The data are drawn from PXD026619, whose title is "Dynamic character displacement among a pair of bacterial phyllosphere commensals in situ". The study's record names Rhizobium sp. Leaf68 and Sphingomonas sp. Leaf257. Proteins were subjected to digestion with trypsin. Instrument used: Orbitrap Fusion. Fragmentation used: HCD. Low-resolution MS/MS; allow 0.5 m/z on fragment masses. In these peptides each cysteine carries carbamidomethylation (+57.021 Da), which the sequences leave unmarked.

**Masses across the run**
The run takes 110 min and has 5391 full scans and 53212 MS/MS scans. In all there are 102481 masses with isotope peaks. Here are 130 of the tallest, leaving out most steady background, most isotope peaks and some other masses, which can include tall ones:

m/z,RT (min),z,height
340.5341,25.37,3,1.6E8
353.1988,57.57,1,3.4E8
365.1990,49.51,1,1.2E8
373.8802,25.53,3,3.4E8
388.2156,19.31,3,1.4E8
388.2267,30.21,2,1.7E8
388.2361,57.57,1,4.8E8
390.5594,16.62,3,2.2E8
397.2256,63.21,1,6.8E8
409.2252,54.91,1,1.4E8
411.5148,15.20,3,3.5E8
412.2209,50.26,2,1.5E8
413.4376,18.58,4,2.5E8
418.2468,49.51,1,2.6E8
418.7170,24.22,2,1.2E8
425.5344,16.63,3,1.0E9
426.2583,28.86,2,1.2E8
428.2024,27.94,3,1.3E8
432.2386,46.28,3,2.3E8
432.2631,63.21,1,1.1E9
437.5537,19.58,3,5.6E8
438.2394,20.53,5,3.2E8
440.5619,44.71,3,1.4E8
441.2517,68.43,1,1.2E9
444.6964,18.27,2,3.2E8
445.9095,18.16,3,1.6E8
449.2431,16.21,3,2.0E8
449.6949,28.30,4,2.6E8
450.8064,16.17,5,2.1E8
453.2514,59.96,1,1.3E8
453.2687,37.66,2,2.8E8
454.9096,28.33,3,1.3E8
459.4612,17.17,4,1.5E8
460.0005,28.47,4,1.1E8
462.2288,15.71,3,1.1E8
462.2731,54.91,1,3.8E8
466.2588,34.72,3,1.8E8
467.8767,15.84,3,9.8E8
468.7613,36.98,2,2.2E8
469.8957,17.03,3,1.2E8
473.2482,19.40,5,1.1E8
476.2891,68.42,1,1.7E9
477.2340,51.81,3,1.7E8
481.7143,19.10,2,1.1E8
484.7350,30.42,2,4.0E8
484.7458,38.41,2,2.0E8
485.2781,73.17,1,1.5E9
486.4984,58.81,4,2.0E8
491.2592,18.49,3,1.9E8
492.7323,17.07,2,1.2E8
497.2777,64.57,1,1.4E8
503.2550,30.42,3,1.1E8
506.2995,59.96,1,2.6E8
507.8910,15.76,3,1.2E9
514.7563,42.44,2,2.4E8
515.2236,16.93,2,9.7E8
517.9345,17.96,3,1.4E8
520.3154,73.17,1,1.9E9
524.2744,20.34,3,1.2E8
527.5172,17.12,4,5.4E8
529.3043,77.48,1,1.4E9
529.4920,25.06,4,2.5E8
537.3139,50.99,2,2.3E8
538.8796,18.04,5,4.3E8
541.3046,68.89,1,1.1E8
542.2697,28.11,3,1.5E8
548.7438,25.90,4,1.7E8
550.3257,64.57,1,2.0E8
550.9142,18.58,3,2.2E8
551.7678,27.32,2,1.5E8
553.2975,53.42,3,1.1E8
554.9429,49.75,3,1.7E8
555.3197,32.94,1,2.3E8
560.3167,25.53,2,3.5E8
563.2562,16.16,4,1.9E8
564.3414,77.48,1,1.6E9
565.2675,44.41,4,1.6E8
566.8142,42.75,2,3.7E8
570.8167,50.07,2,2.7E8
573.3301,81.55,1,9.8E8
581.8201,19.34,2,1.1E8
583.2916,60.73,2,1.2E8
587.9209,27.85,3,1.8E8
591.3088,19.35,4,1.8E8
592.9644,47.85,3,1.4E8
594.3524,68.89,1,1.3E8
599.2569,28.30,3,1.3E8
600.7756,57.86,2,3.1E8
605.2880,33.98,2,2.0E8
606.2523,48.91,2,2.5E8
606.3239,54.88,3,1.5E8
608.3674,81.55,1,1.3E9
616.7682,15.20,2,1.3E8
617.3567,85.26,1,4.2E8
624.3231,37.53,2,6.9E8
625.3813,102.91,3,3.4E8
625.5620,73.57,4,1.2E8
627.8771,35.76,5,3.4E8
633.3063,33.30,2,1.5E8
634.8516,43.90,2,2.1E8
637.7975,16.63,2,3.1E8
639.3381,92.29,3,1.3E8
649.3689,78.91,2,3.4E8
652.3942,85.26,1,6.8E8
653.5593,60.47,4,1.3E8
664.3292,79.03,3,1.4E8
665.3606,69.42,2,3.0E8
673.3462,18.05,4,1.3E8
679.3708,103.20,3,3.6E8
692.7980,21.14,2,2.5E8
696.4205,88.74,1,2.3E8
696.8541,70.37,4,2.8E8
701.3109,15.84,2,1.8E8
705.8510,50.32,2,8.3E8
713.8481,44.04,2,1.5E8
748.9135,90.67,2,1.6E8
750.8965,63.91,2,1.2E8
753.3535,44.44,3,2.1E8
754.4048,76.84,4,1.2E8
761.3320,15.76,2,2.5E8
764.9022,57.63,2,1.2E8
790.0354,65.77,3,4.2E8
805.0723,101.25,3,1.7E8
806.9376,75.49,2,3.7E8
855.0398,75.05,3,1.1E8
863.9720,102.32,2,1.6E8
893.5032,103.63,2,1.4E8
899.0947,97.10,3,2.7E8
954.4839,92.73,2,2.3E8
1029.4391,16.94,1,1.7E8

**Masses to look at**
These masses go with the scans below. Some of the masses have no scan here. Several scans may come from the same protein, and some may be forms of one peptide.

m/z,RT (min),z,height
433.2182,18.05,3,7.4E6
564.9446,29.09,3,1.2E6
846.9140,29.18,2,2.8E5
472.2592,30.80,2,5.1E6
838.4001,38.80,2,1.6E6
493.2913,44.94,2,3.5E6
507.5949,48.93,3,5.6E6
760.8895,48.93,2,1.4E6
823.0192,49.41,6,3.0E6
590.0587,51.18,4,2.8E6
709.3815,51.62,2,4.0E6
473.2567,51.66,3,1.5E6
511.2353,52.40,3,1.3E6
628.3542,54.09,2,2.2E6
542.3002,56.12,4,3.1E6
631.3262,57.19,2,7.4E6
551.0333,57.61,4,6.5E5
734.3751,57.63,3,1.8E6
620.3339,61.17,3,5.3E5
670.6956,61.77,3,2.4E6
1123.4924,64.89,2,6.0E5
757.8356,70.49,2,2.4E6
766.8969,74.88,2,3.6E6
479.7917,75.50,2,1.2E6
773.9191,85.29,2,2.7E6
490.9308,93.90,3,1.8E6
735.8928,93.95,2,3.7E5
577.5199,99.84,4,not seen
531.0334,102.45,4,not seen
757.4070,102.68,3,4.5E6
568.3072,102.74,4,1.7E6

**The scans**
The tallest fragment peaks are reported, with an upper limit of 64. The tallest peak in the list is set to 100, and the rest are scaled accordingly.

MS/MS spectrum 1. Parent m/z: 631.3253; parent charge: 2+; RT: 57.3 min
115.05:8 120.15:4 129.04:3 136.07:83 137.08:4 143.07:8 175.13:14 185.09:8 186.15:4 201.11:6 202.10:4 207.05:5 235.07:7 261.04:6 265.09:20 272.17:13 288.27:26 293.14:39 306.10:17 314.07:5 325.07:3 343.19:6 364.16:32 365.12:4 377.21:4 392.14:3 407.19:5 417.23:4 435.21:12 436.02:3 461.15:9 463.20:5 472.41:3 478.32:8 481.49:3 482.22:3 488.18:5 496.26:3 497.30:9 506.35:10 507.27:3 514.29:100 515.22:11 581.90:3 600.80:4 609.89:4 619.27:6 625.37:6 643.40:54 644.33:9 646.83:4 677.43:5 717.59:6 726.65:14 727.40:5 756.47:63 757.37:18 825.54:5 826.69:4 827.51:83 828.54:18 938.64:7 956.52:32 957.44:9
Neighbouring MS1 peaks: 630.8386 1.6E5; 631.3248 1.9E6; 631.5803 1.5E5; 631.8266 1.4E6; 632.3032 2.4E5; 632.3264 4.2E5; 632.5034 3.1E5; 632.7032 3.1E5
Ion assignments:
mz,ion
175.13,y1+ +R
288.27,y2+ +L
514.29,y4+ +PE
643.40,y5+ +E
756.47,y6+ +L
827.51,y7+ +A
956.52,y8+ +E
143.07,b2+ +AA
306.10,b3+ +Y
435.21,b4+ +E
506.35,b5+ +A
619.27,b6+ +L
496.26,y4-H2O+
497.30,y4-NH3+
625.37,y5-H2O+
488.18,b5-H2O+
115.05,a2+
407.19,a4+
136.07,immonium Y
436.02,b4+ M+1
507.27,b5+ M+1
515.22,y4+ M+1
644.33,y5+ M+1
757.37,y6+ M+1
828.54,y7+ M+1
957.44,y8+ M+1
Best candidate: AAYEALEPELR - very high
Source protein: Histidinol dehydrogenase (hisD, A0ABU5LTL7, Sphingomonas sanguinis)

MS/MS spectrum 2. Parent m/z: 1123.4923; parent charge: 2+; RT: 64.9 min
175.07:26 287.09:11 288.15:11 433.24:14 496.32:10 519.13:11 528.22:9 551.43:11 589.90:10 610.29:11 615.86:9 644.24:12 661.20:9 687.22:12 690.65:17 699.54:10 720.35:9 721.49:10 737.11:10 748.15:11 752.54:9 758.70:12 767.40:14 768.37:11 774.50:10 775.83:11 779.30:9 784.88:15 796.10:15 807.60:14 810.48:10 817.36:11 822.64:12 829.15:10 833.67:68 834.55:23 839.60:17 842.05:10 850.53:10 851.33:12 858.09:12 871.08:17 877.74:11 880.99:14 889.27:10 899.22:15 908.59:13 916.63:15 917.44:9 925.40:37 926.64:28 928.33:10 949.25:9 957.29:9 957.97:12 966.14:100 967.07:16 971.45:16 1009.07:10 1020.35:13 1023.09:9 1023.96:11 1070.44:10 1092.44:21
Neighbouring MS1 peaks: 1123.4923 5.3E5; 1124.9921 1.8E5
Ion assignments: -
Best candidate: unknown

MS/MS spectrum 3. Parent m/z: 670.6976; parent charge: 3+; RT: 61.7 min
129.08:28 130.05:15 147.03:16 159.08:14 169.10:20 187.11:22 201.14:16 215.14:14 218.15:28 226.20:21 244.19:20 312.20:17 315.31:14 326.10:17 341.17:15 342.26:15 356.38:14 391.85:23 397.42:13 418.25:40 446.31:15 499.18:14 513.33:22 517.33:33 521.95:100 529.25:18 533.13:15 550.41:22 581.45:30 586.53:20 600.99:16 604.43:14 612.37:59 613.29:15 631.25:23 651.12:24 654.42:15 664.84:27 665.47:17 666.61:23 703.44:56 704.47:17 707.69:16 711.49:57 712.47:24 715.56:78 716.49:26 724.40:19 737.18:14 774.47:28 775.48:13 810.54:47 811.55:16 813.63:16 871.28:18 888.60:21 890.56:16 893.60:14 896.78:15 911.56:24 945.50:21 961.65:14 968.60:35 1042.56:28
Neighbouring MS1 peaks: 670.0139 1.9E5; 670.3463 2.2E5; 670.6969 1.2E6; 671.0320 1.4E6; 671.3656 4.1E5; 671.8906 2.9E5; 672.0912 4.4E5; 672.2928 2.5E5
Ion assignments:
mz,ion
147.03,y1+ +K
218.15,y2+ +A
418.25,y4+ +AE
517.33,y5+ +V
703.44,y6+ +W
774.47,y7+ +A
945.50,y9+ +GN
1042.56,y10+ +P
521.95,y10++
550.41,y11++ +G
600.99,y12++ +T
612.37,b5+
711.49,b6+ +V
356.38,b6++
810.54,b7+ +V
911.56,b8+ +T
968.60,b9+ +G
654.42,b13++
201.14,y2-NH3+
664.84,precursor-H2O+++
159.08,immonium W
613.29,b5+ M+1
704.47,y6+ M+1
712.47,b6+ M+1
775.48,y7+ M+1
811.55,b7+ M+1
Best candidate: IQRVDVVTGPGNAWVAEAK - very high
Source protein: Histidinol dehydrogenase (hisD, A0ABU5LTL7, Sphingomonas sanguinis)

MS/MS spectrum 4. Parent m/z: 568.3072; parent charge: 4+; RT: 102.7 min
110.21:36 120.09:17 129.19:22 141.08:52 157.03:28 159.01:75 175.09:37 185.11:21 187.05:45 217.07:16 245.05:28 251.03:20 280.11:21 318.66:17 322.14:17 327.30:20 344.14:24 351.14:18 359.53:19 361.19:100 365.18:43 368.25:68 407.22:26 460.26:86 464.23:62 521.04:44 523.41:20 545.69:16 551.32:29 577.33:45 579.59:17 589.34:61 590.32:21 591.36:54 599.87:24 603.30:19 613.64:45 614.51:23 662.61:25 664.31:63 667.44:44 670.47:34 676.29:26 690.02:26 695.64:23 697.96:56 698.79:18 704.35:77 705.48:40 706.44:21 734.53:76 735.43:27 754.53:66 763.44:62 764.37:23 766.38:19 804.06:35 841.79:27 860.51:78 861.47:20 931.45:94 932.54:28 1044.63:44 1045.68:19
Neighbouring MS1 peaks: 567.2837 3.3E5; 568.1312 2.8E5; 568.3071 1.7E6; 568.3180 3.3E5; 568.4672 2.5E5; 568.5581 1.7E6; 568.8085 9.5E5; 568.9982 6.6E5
Ion assignments:
mz,ion
175.09,y1+ +R
361.19,y2+ +W
460.26,y3+ +V
589.34,y4+ +E
704.35,y5+ +D
931.45,y8+ +AGV
1044.63,y9+ +L
591.36,y10++ +H
662.61,y12++ +AA
697.96,y13++ +A
754.53,y14++ +L
804.06,y15++ +V
695.64,y19+++
187.05,b2+ +GE
551.32,b5+ +INH
664.31,b6+ +L
763.44,b7+ +V
545.69,b11++
670.47,b13++ +HL
734.53,b15++ +AG
841.79,b17++ +VD
157.03,y1-H2O+
344.14,y2-NH3+
860.51,y7+ or y16++
110.21,immonium H
159.01,immonium W
590.32,y4+ M+1
705.48,y5+ M+1
764.37,b7+ M+1
932.54,y8+ M+1
1045.68,y9+ M+1
Best candidate: GEINHLVLAAAHLAGVDEVWR - very high
Source protein: Histidinol dehydrogenase (hisD, A0ABU5LTL7, Sphingomonas sanguinis)

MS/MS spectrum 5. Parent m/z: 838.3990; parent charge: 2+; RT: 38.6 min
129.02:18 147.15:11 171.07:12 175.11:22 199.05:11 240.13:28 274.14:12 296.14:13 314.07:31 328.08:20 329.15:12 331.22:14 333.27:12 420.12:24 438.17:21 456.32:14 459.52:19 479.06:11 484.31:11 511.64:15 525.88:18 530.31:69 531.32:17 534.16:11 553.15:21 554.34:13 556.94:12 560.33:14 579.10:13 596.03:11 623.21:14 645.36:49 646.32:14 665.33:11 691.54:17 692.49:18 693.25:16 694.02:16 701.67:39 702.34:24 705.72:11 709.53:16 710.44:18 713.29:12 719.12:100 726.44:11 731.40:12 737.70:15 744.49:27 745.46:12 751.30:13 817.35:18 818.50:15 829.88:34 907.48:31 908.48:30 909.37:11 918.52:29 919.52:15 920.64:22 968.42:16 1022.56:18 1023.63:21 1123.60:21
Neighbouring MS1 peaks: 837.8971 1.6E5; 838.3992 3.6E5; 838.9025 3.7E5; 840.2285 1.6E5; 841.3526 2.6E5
Ion assignments:
mz,ion
175.11,y1+ +R
274.14,y2+ +V
331.22,y3+ +G
530.31,y5+ +AQ
645.36,y6+ +D
744.49,y7+ +V
907.48,y8+ +Y
1022.56,y9+ +D
1123.60,y10+ +T
719.12,y13++ +PTD
240.13,b2+ +(pyro)-QK
438.17,b4+ +PT
701.67,b13++
726.44,y7-H2O+
751.30,b7-H2O+
829.88,precursor-H2O++
531.32,y5+ M+1
646.32,y6+ M+1
745.46,y7+ M+1
Best candidate: (pyro)-QKPTDTDYVDAQGVR - very high
Source protein: Histidinol dehydrogenase (hisD, A0ABU5LTL7, Sphingomonas sanguinis)

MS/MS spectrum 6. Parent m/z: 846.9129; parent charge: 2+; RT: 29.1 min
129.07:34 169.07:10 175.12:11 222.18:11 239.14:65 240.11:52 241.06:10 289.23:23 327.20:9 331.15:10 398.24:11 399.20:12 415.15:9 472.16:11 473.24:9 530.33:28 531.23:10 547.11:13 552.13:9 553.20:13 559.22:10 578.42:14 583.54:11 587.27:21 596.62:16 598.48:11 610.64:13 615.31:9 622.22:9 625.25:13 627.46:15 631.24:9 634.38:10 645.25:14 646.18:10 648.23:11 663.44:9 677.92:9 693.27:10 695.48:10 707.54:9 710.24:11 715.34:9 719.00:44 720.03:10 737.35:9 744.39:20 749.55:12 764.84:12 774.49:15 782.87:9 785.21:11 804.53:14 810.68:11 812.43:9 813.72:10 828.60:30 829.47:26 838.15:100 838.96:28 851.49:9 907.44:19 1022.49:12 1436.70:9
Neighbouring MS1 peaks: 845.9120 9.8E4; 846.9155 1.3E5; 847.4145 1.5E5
Relative to scan 5, the neutral mass is about 17.03 Da heavier. Recurring here: that scan's y1+, y3+, y5+, y6+, y7+, y8+, y9+ and y13++.
Ion assignments:
mz,ion
175.12,y1+ +R
331.15,y3+ +GV
530.33,y5+ +AQ
645.25,y6+ +D
744.39,y7+ +V
907.44,y8+ +Y
1022.49,y9+ +D
1436.70,y13+
719.00,y13++
782.87,y14++ +K
239.14,b2-H2O+
552.13,b5-H2O+
553.20,b5-NH3+
838.15,precursor-H2O++
531.23,y5+ M+1
Best candidate: QKPTDTDYVDAQGVR - very high
Source protein: Histidinol dehydrogenase (hisD, A0ABU5LTL7, Sphingomonas sanguinis)

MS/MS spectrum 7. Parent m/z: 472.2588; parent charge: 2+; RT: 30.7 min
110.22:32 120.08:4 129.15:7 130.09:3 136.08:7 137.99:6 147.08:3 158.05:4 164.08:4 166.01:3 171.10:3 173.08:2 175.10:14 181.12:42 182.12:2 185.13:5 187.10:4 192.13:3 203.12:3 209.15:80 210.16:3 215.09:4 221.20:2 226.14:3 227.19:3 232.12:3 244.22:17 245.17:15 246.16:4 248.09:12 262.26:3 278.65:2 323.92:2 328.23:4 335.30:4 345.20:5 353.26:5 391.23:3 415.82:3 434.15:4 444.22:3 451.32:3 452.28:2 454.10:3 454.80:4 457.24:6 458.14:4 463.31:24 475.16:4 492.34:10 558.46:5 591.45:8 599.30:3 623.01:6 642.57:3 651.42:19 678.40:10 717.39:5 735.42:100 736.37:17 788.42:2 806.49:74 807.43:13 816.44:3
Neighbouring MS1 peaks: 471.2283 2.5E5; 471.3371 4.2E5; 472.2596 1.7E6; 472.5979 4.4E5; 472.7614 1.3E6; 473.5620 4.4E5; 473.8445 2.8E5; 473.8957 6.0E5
Ion assignments:
mz,ion
175.10,y1+ +R
232.12,y2+ +G
345.20,y3+ +L
492.34,y4+ +F
591.45,y5+ +V
678.40,y6+ +S
735.42,y7+ +G
806.49,y8+ +A
209.15,b2+ +HA
353.26,b4+ +GS
452.28,b5+ +V
599.30,b6+ +F
328.23,y3-NH3+
717.39,y7-H2O+
788.42,y8-H2O+
248.09,b3-H2O+
181.12,a2+
463.31,precursor-H2O++
120.08,immonium F
736.37,y7+ M+1
807.43,y8+ M+1
Best candidate: HAGSVFLGR - high
Source protein: Histidinol dehydrogenase (hisD, A0ABU5LTL7, Sphingomonas sanguinis)

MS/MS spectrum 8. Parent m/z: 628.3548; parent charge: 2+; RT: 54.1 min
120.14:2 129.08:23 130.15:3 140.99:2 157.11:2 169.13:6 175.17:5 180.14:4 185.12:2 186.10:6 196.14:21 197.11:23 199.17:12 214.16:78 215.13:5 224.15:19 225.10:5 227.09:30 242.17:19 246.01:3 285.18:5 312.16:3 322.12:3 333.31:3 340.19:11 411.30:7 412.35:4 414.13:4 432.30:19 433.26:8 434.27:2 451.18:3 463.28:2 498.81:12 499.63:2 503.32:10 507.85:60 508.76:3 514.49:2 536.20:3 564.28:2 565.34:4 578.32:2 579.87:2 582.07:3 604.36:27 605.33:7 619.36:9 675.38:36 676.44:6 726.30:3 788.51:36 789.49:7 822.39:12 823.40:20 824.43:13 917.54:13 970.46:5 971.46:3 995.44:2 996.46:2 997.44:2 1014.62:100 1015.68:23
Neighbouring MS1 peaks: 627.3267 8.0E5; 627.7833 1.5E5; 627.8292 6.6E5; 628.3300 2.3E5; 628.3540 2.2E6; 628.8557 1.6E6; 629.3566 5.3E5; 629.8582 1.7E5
Ion assignments:
mz,ion
175.17,y1+ +R
432.30,y4+ +SVA
503.32,y5+ +A
604.36,y6+ +T
675.38,y7+ +A
788.51,y8+ +L
917.54,y9+ +E
1014.62,y10+ +P
507.85,y10++
242.17,b2+ +QI
157.11,y1-H2O+
498.81,y10-H2O++
224.15,b2-H2O+
322.12,b3-NH3+
451.18,b4-NH3+
564.28,b5-NH3+
214.16,a2+
619.36,precursor-H2O++
605.33,y6+ M+1
676.44,y7+ M+1
789.49,y8+ M+1
1015.68,y10+ M+1
Best candidate: QIPELATASVAR - very high
Source protein: Histidinol dehydrogenase (hisD, A0ABU5LTL7, Sphingomonas sanguinis)

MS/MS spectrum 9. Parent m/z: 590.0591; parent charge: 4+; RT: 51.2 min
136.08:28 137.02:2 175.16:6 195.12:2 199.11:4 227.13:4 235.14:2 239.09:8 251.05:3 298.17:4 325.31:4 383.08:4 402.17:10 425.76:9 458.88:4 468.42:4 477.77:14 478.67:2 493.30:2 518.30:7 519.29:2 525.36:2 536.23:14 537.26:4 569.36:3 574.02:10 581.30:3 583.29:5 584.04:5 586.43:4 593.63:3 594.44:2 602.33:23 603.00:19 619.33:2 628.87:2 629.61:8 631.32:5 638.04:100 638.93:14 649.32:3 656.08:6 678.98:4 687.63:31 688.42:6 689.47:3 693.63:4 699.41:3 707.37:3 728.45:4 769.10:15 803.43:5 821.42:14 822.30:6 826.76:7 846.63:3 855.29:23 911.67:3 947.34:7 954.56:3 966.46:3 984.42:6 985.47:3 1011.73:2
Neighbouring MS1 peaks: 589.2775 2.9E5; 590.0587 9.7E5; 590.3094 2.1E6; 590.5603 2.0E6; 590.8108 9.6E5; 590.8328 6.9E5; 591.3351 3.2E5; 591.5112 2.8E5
Ion assignments:
mz,ion
175.16,y1+ +R
586.43,y5+
699.41,y6+ +L
574.02,y10++
602.33,y11++ +G
638.04,y12++ +A
425.76,y12+++
687.63,y13++ +V
769.10,y14++ +Y
855.29,y16++ +GD
911.67,y17++ +I
239.09,b2+ +HT
536.23,b5+ +PEA
649.32,b6+ +I
984.42,b9+ +GDY
518.30,b5-H2O+
631.32,b6-H2O+
803.43,b8-H2O+
966.46,b9-H2O+
402.17,y11+++ or b8-H2O++
136.08,immonium Y
519.29,b5-H2O+ M+1
537.26,b5+ M+1
Best candidate: HTPEAIGDYVAGPNHVLPTGRR - very high
Source protein: Histidinol dehydrogenase (hisD, A0ABU5LTL7, Sphingomonas sanguinis)

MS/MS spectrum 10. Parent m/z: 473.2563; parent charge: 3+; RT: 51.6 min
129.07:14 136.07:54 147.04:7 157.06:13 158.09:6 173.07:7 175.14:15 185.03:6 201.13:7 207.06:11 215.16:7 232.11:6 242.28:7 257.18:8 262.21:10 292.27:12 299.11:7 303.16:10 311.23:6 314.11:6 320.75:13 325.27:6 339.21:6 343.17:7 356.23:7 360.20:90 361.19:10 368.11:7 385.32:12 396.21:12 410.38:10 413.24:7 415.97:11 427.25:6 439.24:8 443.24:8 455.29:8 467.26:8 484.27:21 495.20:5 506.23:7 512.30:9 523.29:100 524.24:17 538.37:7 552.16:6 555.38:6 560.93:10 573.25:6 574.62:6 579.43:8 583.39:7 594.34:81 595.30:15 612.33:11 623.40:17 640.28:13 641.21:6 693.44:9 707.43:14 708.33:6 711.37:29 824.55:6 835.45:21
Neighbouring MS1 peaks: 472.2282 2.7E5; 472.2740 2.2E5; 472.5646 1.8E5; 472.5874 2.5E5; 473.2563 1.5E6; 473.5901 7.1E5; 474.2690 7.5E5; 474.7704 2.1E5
Ion assignments:
mz,ion
175.14,y1+ +R
232.11,y2+ +G
303.16,y3+ +A
360.20,y4+ +G
523.29,y5+ +Y
262.21,y5++
594.34,y6+ +A
707.43,y7+ +L
835.45,y9+ +GA
157.06,b2+ +VG
413.24,b5+ +GAQ
484.27,b6+ +A
583.39,b7+ +V
640.28,b8+ +G
320.75,b8++
711.37,b9+ +A
356.23,b9++
824.55,b10+ +L
215.16,y2-NH3+
343.17,y4-NH3+
506.23,y5-NH3+
396.21,b5-NH3+
439.24,b11-H2O++
129.07,a2+
257.18,a4+
555.38,a7+
136.07,immonium Y
361.19,y4+ M+1
524.24,y5+ M+1
595.30,y6+ M+1
641.21,b8+ M+1
708.33,y7+ M+1
Best candidate: VGGAQAVGALAYGAGR - very high
Source protein: Histidinol dehydrogenase (hisD, A0ABU5LTL7, Sphingomonas sanguinis)

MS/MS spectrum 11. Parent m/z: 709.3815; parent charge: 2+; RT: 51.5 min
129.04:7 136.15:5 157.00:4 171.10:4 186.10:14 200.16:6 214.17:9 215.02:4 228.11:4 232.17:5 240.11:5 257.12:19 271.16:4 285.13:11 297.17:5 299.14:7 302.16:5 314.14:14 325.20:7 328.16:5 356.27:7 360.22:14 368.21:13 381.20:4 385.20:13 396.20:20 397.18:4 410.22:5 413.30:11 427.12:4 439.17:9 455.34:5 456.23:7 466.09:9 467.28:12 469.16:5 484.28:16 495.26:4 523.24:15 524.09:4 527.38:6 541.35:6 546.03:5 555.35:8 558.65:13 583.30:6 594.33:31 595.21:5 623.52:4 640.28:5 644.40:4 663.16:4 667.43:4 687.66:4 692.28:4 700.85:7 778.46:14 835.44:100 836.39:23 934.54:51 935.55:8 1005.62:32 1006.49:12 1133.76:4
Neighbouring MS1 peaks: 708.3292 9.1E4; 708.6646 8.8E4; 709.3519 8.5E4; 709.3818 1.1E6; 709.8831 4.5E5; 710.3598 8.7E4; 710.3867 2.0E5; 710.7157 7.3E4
The same neutral mass as scan 10, at another charge and at about the same time. The peaks in common include that scan's b6+, b7+, b8+, y2+, y4+, y5+, y6+ and y9+.
Ion assignments:
mz,ion
232.17,y2+ +GR
360.22,y4+ +GA
523.24,y5+ +Y
594.33,y6+ +A
778.46,y8+ +AL
835.44,y9+ +G
934.54,y10+ +V
1005.62,y11+ +A
1133.76,y12+ +Q
214.17,b3+ +VGG
285.13,b4+ +A
413.30,b5+ +Q
484.28,b6+ +A
583.30,b7+ +V
640.28,b8+ +G
396.20,b5-NH3+
467.28,b6-NH3+
129.04,a2+
186.10,a3+
257.12,a4+
385.20,a5+
456.23,a6+
555.35,a7+
136.15,immonium Y
397.18,b5-NH3+ M+1
524.09,y5+ M+1
595.21,y6+ M+1
836.39,y9+ M+1
935.55,y10+ M+1
1006.49,y11+ M+1
Best candidate: VGGAQAVGALAYGAGR - very high
Source protein: Histidinol dehydrogenase (hisD, A0ABU5LTL7, Sphingomonas sanguinis)

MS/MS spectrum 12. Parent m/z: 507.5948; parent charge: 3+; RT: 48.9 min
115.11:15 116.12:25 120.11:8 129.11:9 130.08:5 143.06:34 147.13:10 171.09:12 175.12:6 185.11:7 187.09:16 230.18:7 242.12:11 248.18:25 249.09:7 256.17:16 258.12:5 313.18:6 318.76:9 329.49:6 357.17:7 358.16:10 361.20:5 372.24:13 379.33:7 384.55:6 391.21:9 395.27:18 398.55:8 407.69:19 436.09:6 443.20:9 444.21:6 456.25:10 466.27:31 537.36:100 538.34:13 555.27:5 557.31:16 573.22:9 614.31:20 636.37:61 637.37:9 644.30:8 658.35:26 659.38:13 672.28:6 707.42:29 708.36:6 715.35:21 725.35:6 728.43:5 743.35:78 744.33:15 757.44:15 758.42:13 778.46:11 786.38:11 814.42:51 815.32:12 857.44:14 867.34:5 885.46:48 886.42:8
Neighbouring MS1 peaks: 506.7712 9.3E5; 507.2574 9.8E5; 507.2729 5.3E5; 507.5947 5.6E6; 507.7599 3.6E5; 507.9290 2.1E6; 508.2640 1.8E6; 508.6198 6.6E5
Ion assignments:
mz,ion
147.13,y1+ +K
248.18,y2+ +T
395.27,y3+ +F
466.27,y4+ +A
537.36,y5+ +A
636.37,y6+ +V
318.76,y6++
707.42,y7+ +A
778.46,y8+ +A
171.09,b2+ +AV
557.31,b5+ +RDD
614.31,b6+ +G
743.35,b7+ +E
372.24,b7++
814.42,b8+ +A
407.69,b8++
885.46,b9+ +A
443.20,b9++
129.11,y1-H2O+
230.18,y2-H2O+
867.34,b9-H2O+
143.06,a2+
120.11,immonium F
538.34,y5+ M+1
708.36,y7+ M+1
744.33,b7+ M+1
815.32,b8+ M+1
886.42,b9+ M+1
Best candidate: AVRDDGEAAVAAFTK - very high
Source protein: Histidinol dehydrogenase (hisD, A0ABU5LTL7, Sphingomonas sanguinis)

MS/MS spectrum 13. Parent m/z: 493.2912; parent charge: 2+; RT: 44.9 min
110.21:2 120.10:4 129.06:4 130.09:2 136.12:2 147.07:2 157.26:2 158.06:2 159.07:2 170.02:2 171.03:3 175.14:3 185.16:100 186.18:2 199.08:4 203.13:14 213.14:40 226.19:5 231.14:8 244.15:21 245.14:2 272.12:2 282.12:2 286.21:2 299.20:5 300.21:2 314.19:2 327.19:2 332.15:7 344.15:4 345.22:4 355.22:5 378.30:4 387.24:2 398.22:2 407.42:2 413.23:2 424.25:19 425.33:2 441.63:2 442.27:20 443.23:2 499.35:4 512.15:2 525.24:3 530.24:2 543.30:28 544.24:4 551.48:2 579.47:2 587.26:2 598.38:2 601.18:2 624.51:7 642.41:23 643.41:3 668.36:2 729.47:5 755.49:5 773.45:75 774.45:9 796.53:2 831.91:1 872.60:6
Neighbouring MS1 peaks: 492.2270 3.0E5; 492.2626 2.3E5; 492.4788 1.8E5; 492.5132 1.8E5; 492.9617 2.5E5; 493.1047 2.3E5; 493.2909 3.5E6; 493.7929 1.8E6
Ion assignments:
mz,ion
147.07,y1+ +K
244.15,y2+ +P
345.22,y3+ +T
442.27,y4+ +P
543.30,y5+ +T
272.12,y5++
642.41,y6+ +V
773.45,y7+ +M
387.24,y7++
872.60,y8+ +V
213.14,b2+ +LV
344.15,b3+ +M
129.06,y1-H2O+
226.19,y2-H2O+
424.25,y4-H2O+
525.24,y5-H2O+
755.49,y7-H2O+
185.16,a2+
643.41,y6+ M+1
774.45,y7+ M+1
Best candidate: LVMVTPTPK - very high
Source protein: Histidinol dehydrogenase (hisD, A0ABU5LTL7, Sphingomonas sanguinis)

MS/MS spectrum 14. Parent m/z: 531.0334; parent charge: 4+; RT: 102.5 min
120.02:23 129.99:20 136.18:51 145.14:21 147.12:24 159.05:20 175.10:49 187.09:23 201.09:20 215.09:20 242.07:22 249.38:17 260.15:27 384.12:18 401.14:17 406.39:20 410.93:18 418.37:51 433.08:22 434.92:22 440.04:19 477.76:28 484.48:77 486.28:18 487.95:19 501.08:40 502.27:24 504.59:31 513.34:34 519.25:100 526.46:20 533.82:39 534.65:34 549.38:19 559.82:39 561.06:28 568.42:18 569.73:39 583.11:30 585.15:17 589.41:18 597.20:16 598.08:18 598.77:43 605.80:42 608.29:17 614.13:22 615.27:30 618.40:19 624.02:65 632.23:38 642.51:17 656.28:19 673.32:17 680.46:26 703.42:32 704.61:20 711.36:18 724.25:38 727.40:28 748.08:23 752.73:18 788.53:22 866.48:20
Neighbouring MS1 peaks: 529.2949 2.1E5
Ion assignments: -
Best candidate: none found

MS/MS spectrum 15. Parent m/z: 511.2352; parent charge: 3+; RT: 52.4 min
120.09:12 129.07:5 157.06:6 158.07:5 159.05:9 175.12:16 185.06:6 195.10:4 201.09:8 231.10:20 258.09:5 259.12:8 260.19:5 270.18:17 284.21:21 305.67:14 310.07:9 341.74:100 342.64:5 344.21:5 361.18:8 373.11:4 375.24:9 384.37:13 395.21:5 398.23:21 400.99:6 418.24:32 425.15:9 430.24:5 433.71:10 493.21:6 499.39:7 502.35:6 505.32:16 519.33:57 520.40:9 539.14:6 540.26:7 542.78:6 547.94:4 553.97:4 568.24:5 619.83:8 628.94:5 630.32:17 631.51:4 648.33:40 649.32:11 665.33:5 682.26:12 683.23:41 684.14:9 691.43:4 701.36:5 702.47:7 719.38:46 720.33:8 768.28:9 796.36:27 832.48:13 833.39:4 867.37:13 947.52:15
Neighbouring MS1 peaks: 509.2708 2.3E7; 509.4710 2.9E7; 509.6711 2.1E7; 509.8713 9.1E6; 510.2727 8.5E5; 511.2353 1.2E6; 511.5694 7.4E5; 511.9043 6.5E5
Ion assignments:
mz,ion
175.12,y1+ +R
361.18,y2+ +W
418.24,y3+ +G
519.33,y4+ +T
648.33,y5+ +E
719.38,y6+ +A
832.48,y7+ +L
947.52,y8+ +D
542.78,y9++ +H
628.94,y11++ +DG
344.21,y2-NH3+
502.35,y4-NH3+
630.32,y5-H2O+
701.36,y6-H2O+
619.83,y11-H2O++
258.09,b2-H2O+
259.12,b2-NH3+
373.11,b3-H2O+
430.24,b4-H2O+
568.24,b5-NH3+
682.26,b6-H2O+
341.74,b6-H2O++
796.36,b7-NH3+
398.23,b7-H2O++
867.37,b8-NH3+
433.71,b8-H2O++
505.32,precursor-H2O+++
120.09,immonium F
159.05,immonium W
520.40,y4+ M+1
631.51,y5-H2O+ M+1
649.32,y5+ M+1
720.33,y6+ M+1
833.39,y7+ M+1
Best candidate: QFDGHDLAETGWR - very high
Source protein: Histidinol dehydrogenase (hisD, A0ABU5LTL7, Sphingomonas sanguinis)

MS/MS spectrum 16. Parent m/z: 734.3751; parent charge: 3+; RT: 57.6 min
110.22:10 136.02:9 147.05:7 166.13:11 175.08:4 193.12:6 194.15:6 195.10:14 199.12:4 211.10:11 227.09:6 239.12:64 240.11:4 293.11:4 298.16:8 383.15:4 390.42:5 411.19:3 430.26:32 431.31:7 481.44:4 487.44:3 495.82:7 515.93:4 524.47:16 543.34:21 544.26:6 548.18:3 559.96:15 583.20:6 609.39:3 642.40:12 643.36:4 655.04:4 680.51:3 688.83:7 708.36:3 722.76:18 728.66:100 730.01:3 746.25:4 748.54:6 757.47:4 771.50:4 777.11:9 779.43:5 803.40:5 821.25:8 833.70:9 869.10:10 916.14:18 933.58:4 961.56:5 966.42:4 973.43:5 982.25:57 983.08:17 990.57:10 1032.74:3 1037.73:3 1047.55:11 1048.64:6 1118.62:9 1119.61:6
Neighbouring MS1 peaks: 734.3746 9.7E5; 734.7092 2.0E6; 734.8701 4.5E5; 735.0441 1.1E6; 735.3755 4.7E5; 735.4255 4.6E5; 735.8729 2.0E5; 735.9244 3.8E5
Against scan 9, this peptide measures about 156.10 Da lighter. The peaks in common include that scan's b2+ and y1+. Moved by the same mass, divided by the ion's charge: that scan's y5+ to 430.26 (y4+ here), y6+ to 543.34 (y5+ here), y10++ to 495.82 (y9++ here), y11++ to 524.47 (y10++ here), y12++ to 559.96 (y11++ here).
Ion assignments:
mz,ion
175.08,y1+ +R
430.26,y4+ +PTG
543.34,y5+ +L
642.40,y6+ +V
779.43,y7+ +H
390.42,y7++
990.57,y9+ +PN
495.82,y9++
1047.55,y10+ +G
524.47,y10++
1118.62,y11+ +A
559.96,y11++
609.39,y12++ +V
748.54,y14++ +DY
777.11,y15++ +G
833.70,y16++ +I
869.10,y17++ +A
933.58,y18++ +E
982.25,y19++ +P
1032.74,y20++ +T
239.12,b2+ +HT
411.19,b8++
803.40,b8-H2O+
966.42,b9-H2O+
211.10,a2+
728.66,precursor-H2O+++
136.02,immonium Y
431.31,y4+ M+1
544.26,y5+ M+1
643.36,y6+ M+1
1048.64,y10+ M+1
1119.61,y11+ M+1
Best candidate: HTPEAIGDYVAGPNHVLPTGR - very high
Source protein: Histidinol dehydrogenase (hisD, A0ABU5LTL7, Sphingomonas sanguinis)

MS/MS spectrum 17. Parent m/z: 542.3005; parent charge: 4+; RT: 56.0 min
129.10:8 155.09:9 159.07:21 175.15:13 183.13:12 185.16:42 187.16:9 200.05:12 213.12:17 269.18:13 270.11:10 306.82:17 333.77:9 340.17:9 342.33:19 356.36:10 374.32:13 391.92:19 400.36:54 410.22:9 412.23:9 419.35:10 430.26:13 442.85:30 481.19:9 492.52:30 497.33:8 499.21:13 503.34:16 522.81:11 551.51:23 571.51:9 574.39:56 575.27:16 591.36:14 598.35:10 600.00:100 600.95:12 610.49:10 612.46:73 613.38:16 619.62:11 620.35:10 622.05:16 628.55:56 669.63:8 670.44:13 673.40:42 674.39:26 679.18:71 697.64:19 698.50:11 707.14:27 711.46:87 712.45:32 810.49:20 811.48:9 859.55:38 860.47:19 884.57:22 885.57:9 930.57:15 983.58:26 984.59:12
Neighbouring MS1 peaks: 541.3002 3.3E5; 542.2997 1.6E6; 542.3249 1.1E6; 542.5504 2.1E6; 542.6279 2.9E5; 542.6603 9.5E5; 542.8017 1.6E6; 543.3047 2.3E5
Against scan 3, this peptide measures about 156.10 Da heavier. Recurring here: that scan's b5+, b6+ and b7+. Moved by the same mass: that scan's y2+ to 374.32 (y3+ here), y4+ to 574.39 (y5+ here), y5+ to 673.40 (y6+ here), y6+ to 859.55 (y7+ here), y7+ to 930.57 (y8+ here).
Ion assignments:
mz,ion
175.15,y1+ +R
374.32,y3+ +AK
503.34,y4+ +E
574.39,y5+ +A
673.40,y6+ +V
859.55,y7+ +W
430.26,y7++
930.57,y8+ +A
522.81,y9++ +N
551.51,y10++ +G
600.00,y11++ +P
400.36,y11+++
628.55,y12++ +G
679.18,y13++ +T
497.33,b4+
612.46,b5+ +D
306.82,b5++
711.46,b6+ +V
810.49,b7+ +V
356.36,b6++ or y3-H2O+
159.07,immonium W
575.27,y5+ M+1
613.38,b5+ M+1
712.45,b6+ M+1
811.48,b7+ M+1
860.47,y7+ M+1
Best candidate: IQRVDVVTGPGNAWVAEAKR - very high
Source protein: Histidinol dehydrogenase (hisD, A0ABU5LTL7, Sphingomonas sanguinis)

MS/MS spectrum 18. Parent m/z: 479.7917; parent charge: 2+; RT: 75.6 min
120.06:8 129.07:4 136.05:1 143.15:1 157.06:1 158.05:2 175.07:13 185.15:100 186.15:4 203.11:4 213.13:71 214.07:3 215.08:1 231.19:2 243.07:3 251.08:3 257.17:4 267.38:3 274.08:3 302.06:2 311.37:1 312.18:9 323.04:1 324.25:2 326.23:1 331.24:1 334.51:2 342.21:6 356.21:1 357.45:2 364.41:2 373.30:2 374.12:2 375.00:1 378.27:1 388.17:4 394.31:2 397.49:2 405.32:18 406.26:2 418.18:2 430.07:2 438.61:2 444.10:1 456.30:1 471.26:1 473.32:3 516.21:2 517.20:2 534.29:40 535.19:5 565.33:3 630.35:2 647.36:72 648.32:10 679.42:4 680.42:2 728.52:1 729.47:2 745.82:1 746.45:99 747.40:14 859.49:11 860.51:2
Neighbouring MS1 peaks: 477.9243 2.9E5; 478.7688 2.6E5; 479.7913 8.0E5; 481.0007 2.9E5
Ion assignments:
mz,ion
175.07,y1+ +R
274.08,y2+ +V
405.32,y3+ +M
534.29,y4+ +E
647.36,y5+ +L
324.25,y5++
746.45,y6+ +V
859.49,y7+ +L
213.13,b2+ +VL
312.18,b3+ +V
158.05,y1-NH3+
257.17,y2-NH3+
388.17,y3-NH3+
516.21,y4-H2O+
729.47,y6-NH3+
185.15,a2+
406.26,y3+ M+1
535.19,y4+ M+1
648.32,y5+ M+1
747.40,y6+ M+1
860.51,y7+ M+1
Best candidate: VLVLEMVR - very high
Source protein: Fructose-1,6-bisphosphatase (glpX, A0ABU5LM48, Sphingomonas sanguinis)

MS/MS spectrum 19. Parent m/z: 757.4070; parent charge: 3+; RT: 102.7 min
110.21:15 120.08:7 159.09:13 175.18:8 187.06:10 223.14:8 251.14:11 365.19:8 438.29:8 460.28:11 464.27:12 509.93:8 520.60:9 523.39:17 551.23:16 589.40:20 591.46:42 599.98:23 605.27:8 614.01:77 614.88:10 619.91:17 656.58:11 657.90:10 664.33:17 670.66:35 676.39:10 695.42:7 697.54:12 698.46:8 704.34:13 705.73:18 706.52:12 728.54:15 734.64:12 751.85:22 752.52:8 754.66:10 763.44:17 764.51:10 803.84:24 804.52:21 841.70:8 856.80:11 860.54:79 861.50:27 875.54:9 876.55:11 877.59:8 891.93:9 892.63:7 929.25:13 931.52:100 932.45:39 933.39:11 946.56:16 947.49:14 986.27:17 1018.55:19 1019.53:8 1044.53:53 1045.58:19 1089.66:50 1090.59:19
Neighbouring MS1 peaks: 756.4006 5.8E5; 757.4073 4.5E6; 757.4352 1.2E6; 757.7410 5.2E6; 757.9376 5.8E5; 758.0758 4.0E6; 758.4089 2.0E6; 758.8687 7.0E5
The same neutral mass as scan 4, in a different charge state and at about the same time. Shared peaks include that scan's y4+, y5+, y8+, y9+, y10++, y14++, y15++ and y19+++.
Ion assignments:
mz,ion
175.18,y1+ +R
460.28,y3+ +VW
589.40,y4+ +E
704.34,y5+ +D
931.52,y8+ +AGV
1044.53,y9+ +L
591.46,y10++ +H
754.66,y14++
803.84,y15++ +V
929.25,y17++ +HL
619.91,y17+++
986.27,y18++ +N
657.90,y18+++
695.42,y19+++ +I
187.06,b2+ +GE
551.23,b5+ +INH
664.33,b6+ +L
763.44,b7+ +V
876.55,b8+ +L
1018.55,b10+ +AA
509.93,b10++
1089.66,b11+ +A
614.01,b12++ +H
670.66,b13++ +L
734.64,b15++ +AG
841.70,b17++ +VD
946.56,b19-H2O++
860.54,y7+ or y16++
110.21,immonium H
159.09,immonium W
764.51,b7+ M+1
877.59,b8+ M+1
932.45,y8+ M+1
1019.53,b10+ M+1
1045.58,y9+ M+1
1090.59,b11+ M+1
Best candidate: GEINHLVLAAAHLAGVDEVWR - very high
Source protein: Histidinol dehydrogenase (hisD, A0ABU5LTL7, Sphingomonas sanguinis)

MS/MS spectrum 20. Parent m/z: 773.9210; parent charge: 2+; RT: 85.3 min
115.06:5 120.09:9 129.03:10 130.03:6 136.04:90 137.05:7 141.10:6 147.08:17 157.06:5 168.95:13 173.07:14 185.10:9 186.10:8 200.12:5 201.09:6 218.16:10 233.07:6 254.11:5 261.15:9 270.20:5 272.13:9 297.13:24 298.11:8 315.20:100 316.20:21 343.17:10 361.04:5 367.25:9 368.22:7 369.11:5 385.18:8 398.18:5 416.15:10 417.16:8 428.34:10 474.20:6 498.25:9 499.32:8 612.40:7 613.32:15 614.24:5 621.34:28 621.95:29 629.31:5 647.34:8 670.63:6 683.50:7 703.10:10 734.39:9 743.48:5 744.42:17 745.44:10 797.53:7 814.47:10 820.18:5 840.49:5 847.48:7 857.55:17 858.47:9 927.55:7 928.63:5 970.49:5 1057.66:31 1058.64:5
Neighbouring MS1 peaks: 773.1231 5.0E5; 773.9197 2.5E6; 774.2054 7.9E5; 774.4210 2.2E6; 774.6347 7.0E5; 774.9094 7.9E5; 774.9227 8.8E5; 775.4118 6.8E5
Ion assignments:
mz,ion
147.08,y1+ +K
218.16,y2+ +A
315.20,y3+ +P
428.34,y4+ +I
499.32,y5+ +A
613.32,y6+ +N
744.42,y7+ +M
857.55,y8+ +L
970.49,y9+ +L
1057.66,y10+ +S
621.34,y12++ +PS
703.10,y13++ +Y
129.03,y1-H2O+
200.12,y2-H2O+
201.09,y2-NH3+
297.13,y3-H2O+
840.49,y8-NH3+
385.18,b4-H2O+
115.06,a2+
136.04,immonium Y
614.24,y6+ M+1
745.44,y7+ M+1
858.47,y8+ M+1
1058.64,y10+ M+1
Best candidate: AAYPSSLLMNAIPAK - very high
Source protein: Histidinol dehydrogenase (hisD, A0ABU5LTL7, Sphingomonas sanguinis)

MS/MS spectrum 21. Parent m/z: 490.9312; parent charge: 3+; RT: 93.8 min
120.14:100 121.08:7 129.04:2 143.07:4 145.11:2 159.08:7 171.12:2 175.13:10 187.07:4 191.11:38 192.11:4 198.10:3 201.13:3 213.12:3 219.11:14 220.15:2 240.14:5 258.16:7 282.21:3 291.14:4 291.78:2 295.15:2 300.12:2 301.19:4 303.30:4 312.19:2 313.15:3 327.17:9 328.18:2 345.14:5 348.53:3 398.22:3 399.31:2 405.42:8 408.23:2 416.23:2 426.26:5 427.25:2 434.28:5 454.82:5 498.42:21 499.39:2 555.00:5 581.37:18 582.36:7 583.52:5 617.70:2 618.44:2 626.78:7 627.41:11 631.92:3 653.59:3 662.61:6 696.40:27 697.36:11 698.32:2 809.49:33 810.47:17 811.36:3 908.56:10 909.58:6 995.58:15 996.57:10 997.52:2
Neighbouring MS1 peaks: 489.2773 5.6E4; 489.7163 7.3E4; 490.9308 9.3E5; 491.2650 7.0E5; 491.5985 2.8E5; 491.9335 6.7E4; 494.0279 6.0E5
Ion assignments:
mz,ion
175.13,y1+ +R
303.30,y2+ +K
434.28,y3+ +M
581.37,y4+ +F
696.40,y5+ +D
809.49,y6+ +L
405.42,y6++
908.56,y7+ +V
454.82,y7++
995.58,y8+ +S
498.42,y8++
555.00,y9++ +L
219.11,b2+ +FA
201.13,b2-H2O+
345.14,b4-H2O+
191.11,a2+
120.14,immonium F
582.36,y4+ M+1
697.36,y5+ M+1
810.47,y6+ M+1
909.58,y7+ M+1
996.57,y8+ M+1
Best candidate: FASGLSVLDFMKR - very high
Source protein: Histidinol dehydrogenase (hisD, A0ABU5LTL7, Sphingomonas sanguinis)

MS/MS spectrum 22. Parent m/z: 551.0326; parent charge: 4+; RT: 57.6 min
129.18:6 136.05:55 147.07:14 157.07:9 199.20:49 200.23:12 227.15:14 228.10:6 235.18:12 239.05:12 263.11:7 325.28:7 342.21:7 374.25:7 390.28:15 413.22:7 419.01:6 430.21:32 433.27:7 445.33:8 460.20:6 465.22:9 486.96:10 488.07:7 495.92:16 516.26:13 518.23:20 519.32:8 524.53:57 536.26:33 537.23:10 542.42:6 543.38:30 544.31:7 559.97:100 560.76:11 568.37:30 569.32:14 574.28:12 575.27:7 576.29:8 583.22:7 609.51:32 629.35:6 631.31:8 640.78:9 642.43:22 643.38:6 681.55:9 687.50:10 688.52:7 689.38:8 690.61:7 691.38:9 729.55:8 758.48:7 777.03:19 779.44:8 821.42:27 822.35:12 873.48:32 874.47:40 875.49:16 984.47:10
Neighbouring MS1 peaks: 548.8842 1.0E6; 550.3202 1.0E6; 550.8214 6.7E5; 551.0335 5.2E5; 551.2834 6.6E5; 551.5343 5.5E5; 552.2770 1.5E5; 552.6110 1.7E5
Same neutral mass as scan 16, in a different charge state and at about the same time. Recurring here: scan 16's y6+, y7+, y7++, y9++, y10++, y11++, y12++ and y15++.
Ion assignments:
mz,ion
430.21,y4+
543.38,y5+ +L
642.43,y6+ +V
779.44,y7+ +H
390.28,y7++
495.92,y9++ +PN
524.53,y10++ +G
559.97,y11++ +A
609.51,y12++ +V
777.03,y15++ +GDY
239.05,b2+ +HT
465.22,b4+ +PE
536.26,b5+ +A
325.28,b6++ +I
821.42,b8+ +GD
984.47,b9+ +Y
542.42,b10++ +V
157.07,y1-H2O+
413.22,y4-NH3+
518.23,b5-H2O+
631.31,b6-H2O+
136.05,immonium Y
519.32,b5-H2O+ M+1
537.23,b5+ M+1
544.31,y5+ M+1
643.38,y6+ M+1
822.35,b8+ M+1
Best candidate: HTPEAIGDYVAGPNHVLPTGR - very high
Source protein: Histidinol dehydrogenase (hisD, A0ABU5LTL7, Sphingomonas sanguinis)

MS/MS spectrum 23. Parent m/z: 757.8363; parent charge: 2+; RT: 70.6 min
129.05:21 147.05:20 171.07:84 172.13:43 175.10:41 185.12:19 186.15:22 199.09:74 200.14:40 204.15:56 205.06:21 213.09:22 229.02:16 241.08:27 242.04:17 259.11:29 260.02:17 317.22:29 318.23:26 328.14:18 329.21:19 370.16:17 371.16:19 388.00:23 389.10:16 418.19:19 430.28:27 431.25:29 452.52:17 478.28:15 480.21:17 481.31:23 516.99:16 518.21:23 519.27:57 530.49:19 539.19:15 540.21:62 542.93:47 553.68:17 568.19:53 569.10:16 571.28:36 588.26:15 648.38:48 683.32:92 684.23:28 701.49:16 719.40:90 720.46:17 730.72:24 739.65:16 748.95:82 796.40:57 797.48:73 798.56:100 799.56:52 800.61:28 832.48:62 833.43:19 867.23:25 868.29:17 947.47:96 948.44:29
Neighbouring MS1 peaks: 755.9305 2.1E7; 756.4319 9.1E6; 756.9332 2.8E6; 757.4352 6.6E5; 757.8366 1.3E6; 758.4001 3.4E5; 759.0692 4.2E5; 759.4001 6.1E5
Compared with scan 15, the neutral mass is about 17.03 Da lighter. Shared peaks include that scan's y1+, y3+, y4+, y5+, y6+, y7+, y8+ and y9++.
Ion assignments:
mz,ion
175.10,y1+ +R
418.19,y3+ +GW
519.27,y4+ +T
648.38,y5+ +E
719.40,y6+ +A
832.48,y7+ +L
947.47,y8+ +D
542.93,y9++ +H
571.28,y10++ +G
259.11,b2+ +(pyro)-QF
431.25,b4+ +DG
568.19,b5+ +H
683.32,b6+ +D
796.40,b7+ +L
241.08,b2-H2O+
748.95,precursor-H2O++
569.10,b5+ M+1
684.23,b6+ M+1
720.46,y6+ M+1
833.43,y7+ M+1
948.44,y8+ M+1
Best candidate: (pyro)-QFDGHDLAETGWR - very high
Source protein: Histidinol dehydrogenase (hisD, A0ABU5LTL7, Sphingomonas sanguinis)

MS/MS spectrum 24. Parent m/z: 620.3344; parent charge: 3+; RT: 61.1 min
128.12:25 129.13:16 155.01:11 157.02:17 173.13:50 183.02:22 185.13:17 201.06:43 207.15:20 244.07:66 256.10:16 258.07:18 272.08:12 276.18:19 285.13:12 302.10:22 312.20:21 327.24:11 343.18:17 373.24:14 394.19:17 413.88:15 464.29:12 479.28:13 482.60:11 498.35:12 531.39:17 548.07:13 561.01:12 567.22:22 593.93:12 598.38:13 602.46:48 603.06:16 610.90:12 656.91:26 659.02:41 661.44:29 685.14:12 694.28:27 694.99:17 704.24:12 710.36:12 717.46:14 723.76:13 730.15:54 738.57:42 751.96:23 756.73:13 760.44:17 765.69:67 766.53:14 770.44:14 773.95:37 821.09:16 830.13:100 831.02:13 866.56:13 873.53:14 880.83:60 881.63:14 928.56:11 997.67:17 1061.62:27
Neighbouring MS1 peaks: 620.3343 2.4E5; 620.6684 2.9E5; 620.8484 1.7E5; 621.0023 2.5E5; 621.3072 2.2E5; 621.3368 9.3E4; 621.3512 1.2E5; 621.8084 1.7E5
Ion assignments:
mz,ion
276.18,y2+ +EK
661.44,y6+
760.44,y7+ +V
873.53,y8+ +L
1061.62,y10+ +ST
531.39,y10++
567.22,y11++ +A
602.46,y12++ +A
659.02,y13++ +I
694.28,y14++ +A
730.15,y15++ +A
765.69,y16++ +A
830.13,y17++ +E
880.83,y18++ +T
201.06,b2+ +VT
312.20,b3-H2O+
173.13,a2+
373.24,y3-H2O+ or a4+
Best candidate: VTEAAAIAASTLVGRGDEK - very high
Source protein: Fructose-1,6-bisphosphatase (glpX, A0ABU5LM48, Sphingomonas sanguinis)

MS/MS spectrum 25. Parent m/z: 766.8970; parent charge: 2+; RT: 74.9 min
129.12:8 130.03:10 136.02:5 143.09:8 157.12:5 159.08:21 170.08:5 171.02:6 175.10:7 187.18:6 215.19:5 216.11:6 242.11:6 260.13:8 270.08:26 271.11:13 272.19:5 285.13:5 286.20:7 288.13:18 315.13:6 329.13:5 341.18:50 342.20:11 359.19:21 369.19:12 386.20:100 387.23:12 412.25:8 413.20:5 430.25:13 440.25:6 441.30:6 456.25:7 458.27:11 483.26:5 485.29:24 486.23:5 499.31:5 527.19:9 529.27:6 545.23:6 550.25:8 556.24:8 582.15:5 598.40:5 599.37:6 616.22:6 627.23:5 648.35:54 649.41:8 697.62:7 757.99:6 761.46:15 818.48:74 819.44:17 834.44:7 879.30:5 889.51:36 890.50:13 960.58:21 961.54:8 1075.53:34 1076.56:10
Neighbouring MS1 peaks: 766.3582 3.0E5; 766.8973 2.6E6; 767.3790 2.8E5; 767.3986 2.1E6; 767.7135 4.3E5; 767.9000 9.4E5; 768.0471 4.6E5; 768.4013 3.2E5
Ion assignments:
mz,ion
175.10,y1+ +R
386.20,y4+ +PGG
485.29,y5+ +V
648.35,y6+ +Y
761.46,y7+ +I
818.48,y8+ +G
889.51,y9+ +A
960.58,y10+ +A
1075.53,y11+ +D
288.13,b2+ +WT
359.19,b3+ +A
458.27,b4+ +V
157.12,y1-H2O+
215.19,y2-NH3+
369.19,y4-NH3+
270.08,b2-H2O+
341.18,b3-H2O+
440.25,b4-H2O+
556.24,b5-NH3+
260.13,a2+
430.25,a4+
545.23,a5+
757.99,precursor-H2O++
136.02,immonium Y
387.23,y4+ M+1
486.23,y5+ M+1
649.41,y6+ M+1
819.44,y8+ M+1
890.50,y9+ M+1
961.54,y10+ M+1
1076.56,y11+ M+1
Best candidate: WTAVDAAGIYVPGGR - very high
Source protein: Histidinol dehydrogenase (hisD, A0ABU5LTL7, Sphingomonas sanguinis)

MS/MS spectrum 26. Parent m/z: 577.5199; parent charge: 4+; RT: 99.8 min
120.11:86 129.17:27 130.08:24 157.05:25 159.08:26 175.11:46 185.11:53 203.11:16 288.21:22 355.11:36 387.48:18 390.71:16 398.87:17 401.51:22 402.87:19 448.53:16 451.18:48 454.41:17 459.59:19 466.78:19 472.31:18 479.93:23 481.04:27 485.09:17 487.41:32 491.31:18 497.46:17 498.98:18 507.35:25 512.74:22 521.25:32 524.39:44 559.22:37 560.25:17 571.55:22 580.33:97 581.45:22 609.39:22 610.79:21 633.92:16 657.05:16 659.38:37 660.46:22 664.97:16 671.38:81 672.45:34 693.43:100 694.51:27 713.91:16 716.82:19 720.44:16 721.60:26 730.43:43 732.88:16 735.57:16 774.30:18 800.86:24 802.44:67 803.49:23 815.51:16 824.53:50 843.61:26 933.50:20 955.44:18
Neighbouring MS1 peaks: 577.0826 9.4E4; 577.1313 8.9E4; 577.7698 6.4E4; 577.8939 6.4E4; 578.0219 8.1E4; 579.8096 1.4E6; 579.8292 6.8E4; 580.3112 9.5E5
Ion assignments: -
Best candidate: unidentified

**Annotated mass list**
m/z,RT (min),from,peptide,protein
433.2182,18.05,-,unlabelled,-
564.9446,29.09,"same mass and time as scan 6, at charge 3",QKPTDTDYVDAQGVR,hisD
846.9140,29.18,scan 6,QKPTDTDYVDAQGVR,hisD
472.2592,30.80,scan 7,HAGSVFLGR,hisD
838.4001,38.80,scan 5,(pyro)-QKPTDTDYVDAQGVR,hisD
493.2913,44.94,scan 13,LVMVTPTPK,hisD
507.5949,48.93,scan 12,AVRDDGEAAVAAFTK,hisD
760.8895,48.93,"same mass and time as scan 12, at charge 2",AVRDDGEAAVAAFTK,hisD
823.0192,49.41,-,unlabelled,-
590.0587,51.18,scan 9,HTPEAIGDYVAGPNHVLPTGRR,hisD
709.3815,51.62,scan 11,VGGAQAVGALAYGAGR,hisD
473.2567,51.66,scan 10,VGGAQAVGALAYGAGR,hisD
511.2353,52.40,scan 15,QFDGHDLAETGWR,hisD
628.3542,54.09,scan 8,QIPELATASVAR,hisD
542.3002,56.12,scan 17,IQRVDVVTGPGNAWVAEAKR,hisD
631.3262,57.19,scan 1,AAYEALEPELR,hisD
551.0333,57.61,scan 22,HTPEAIGDYVAGPNHVLPTGR,hisD
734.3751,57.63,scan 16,HTPEAIGDYVAGPNHVLPTGR,hisD
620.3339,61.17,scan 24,VTEAAAIAASTLVGRGDEK,glpX
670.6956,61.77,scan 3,IQRVDVVTGPGNAWVAEAK,hisD
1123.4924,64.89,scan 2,unlabelled,-
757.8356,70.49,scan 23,(pyro)-QFDGHDLAETGWR,hisD
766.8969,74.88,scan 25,WTAVDAAGIYVPGGR,hisD
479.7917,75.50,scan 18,VLVLEMVR,glpX
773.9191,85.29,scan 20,AAYPSSLLMNAIPAK,hisD
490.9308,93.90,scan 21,FASGLSVLDFMKR,hisD
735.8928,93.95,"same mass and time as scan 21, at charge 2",FASGLSVLDFMKR,hisD
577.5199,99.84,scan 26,unlabelled,-
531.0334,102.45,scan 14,unlabelled,-
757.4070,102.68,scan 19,GEINHLVLAAAHLAGVDEVWR,hisD
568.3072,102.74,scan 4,GEINHLVLAAAHLAGVDEVWR,hisD

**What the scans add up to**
- Scans 1, 3, 4, 5, 6, 7, 8, 9, 10, 11, 12, 13, 15, 16, 17, 19, 20, 21, 22, 23 and 25: 16 peptides of Histidinol dehydrogenase (hisD, A0ABU5LTL7, Sphingomonas sanguinis). These scans cover residues 39-66, 74-84, 101-115, 120-149, 156-221, 287-298, 344-374 and 377-389 of its 431 residues.
- Scans 18 and 24: 2 peptides of Fructose-1,6-bisphosphatase (glpX, A0ABU5LM48, Sphingomonas sanguinis). These scans cover residues 16-42 of its 324 residues.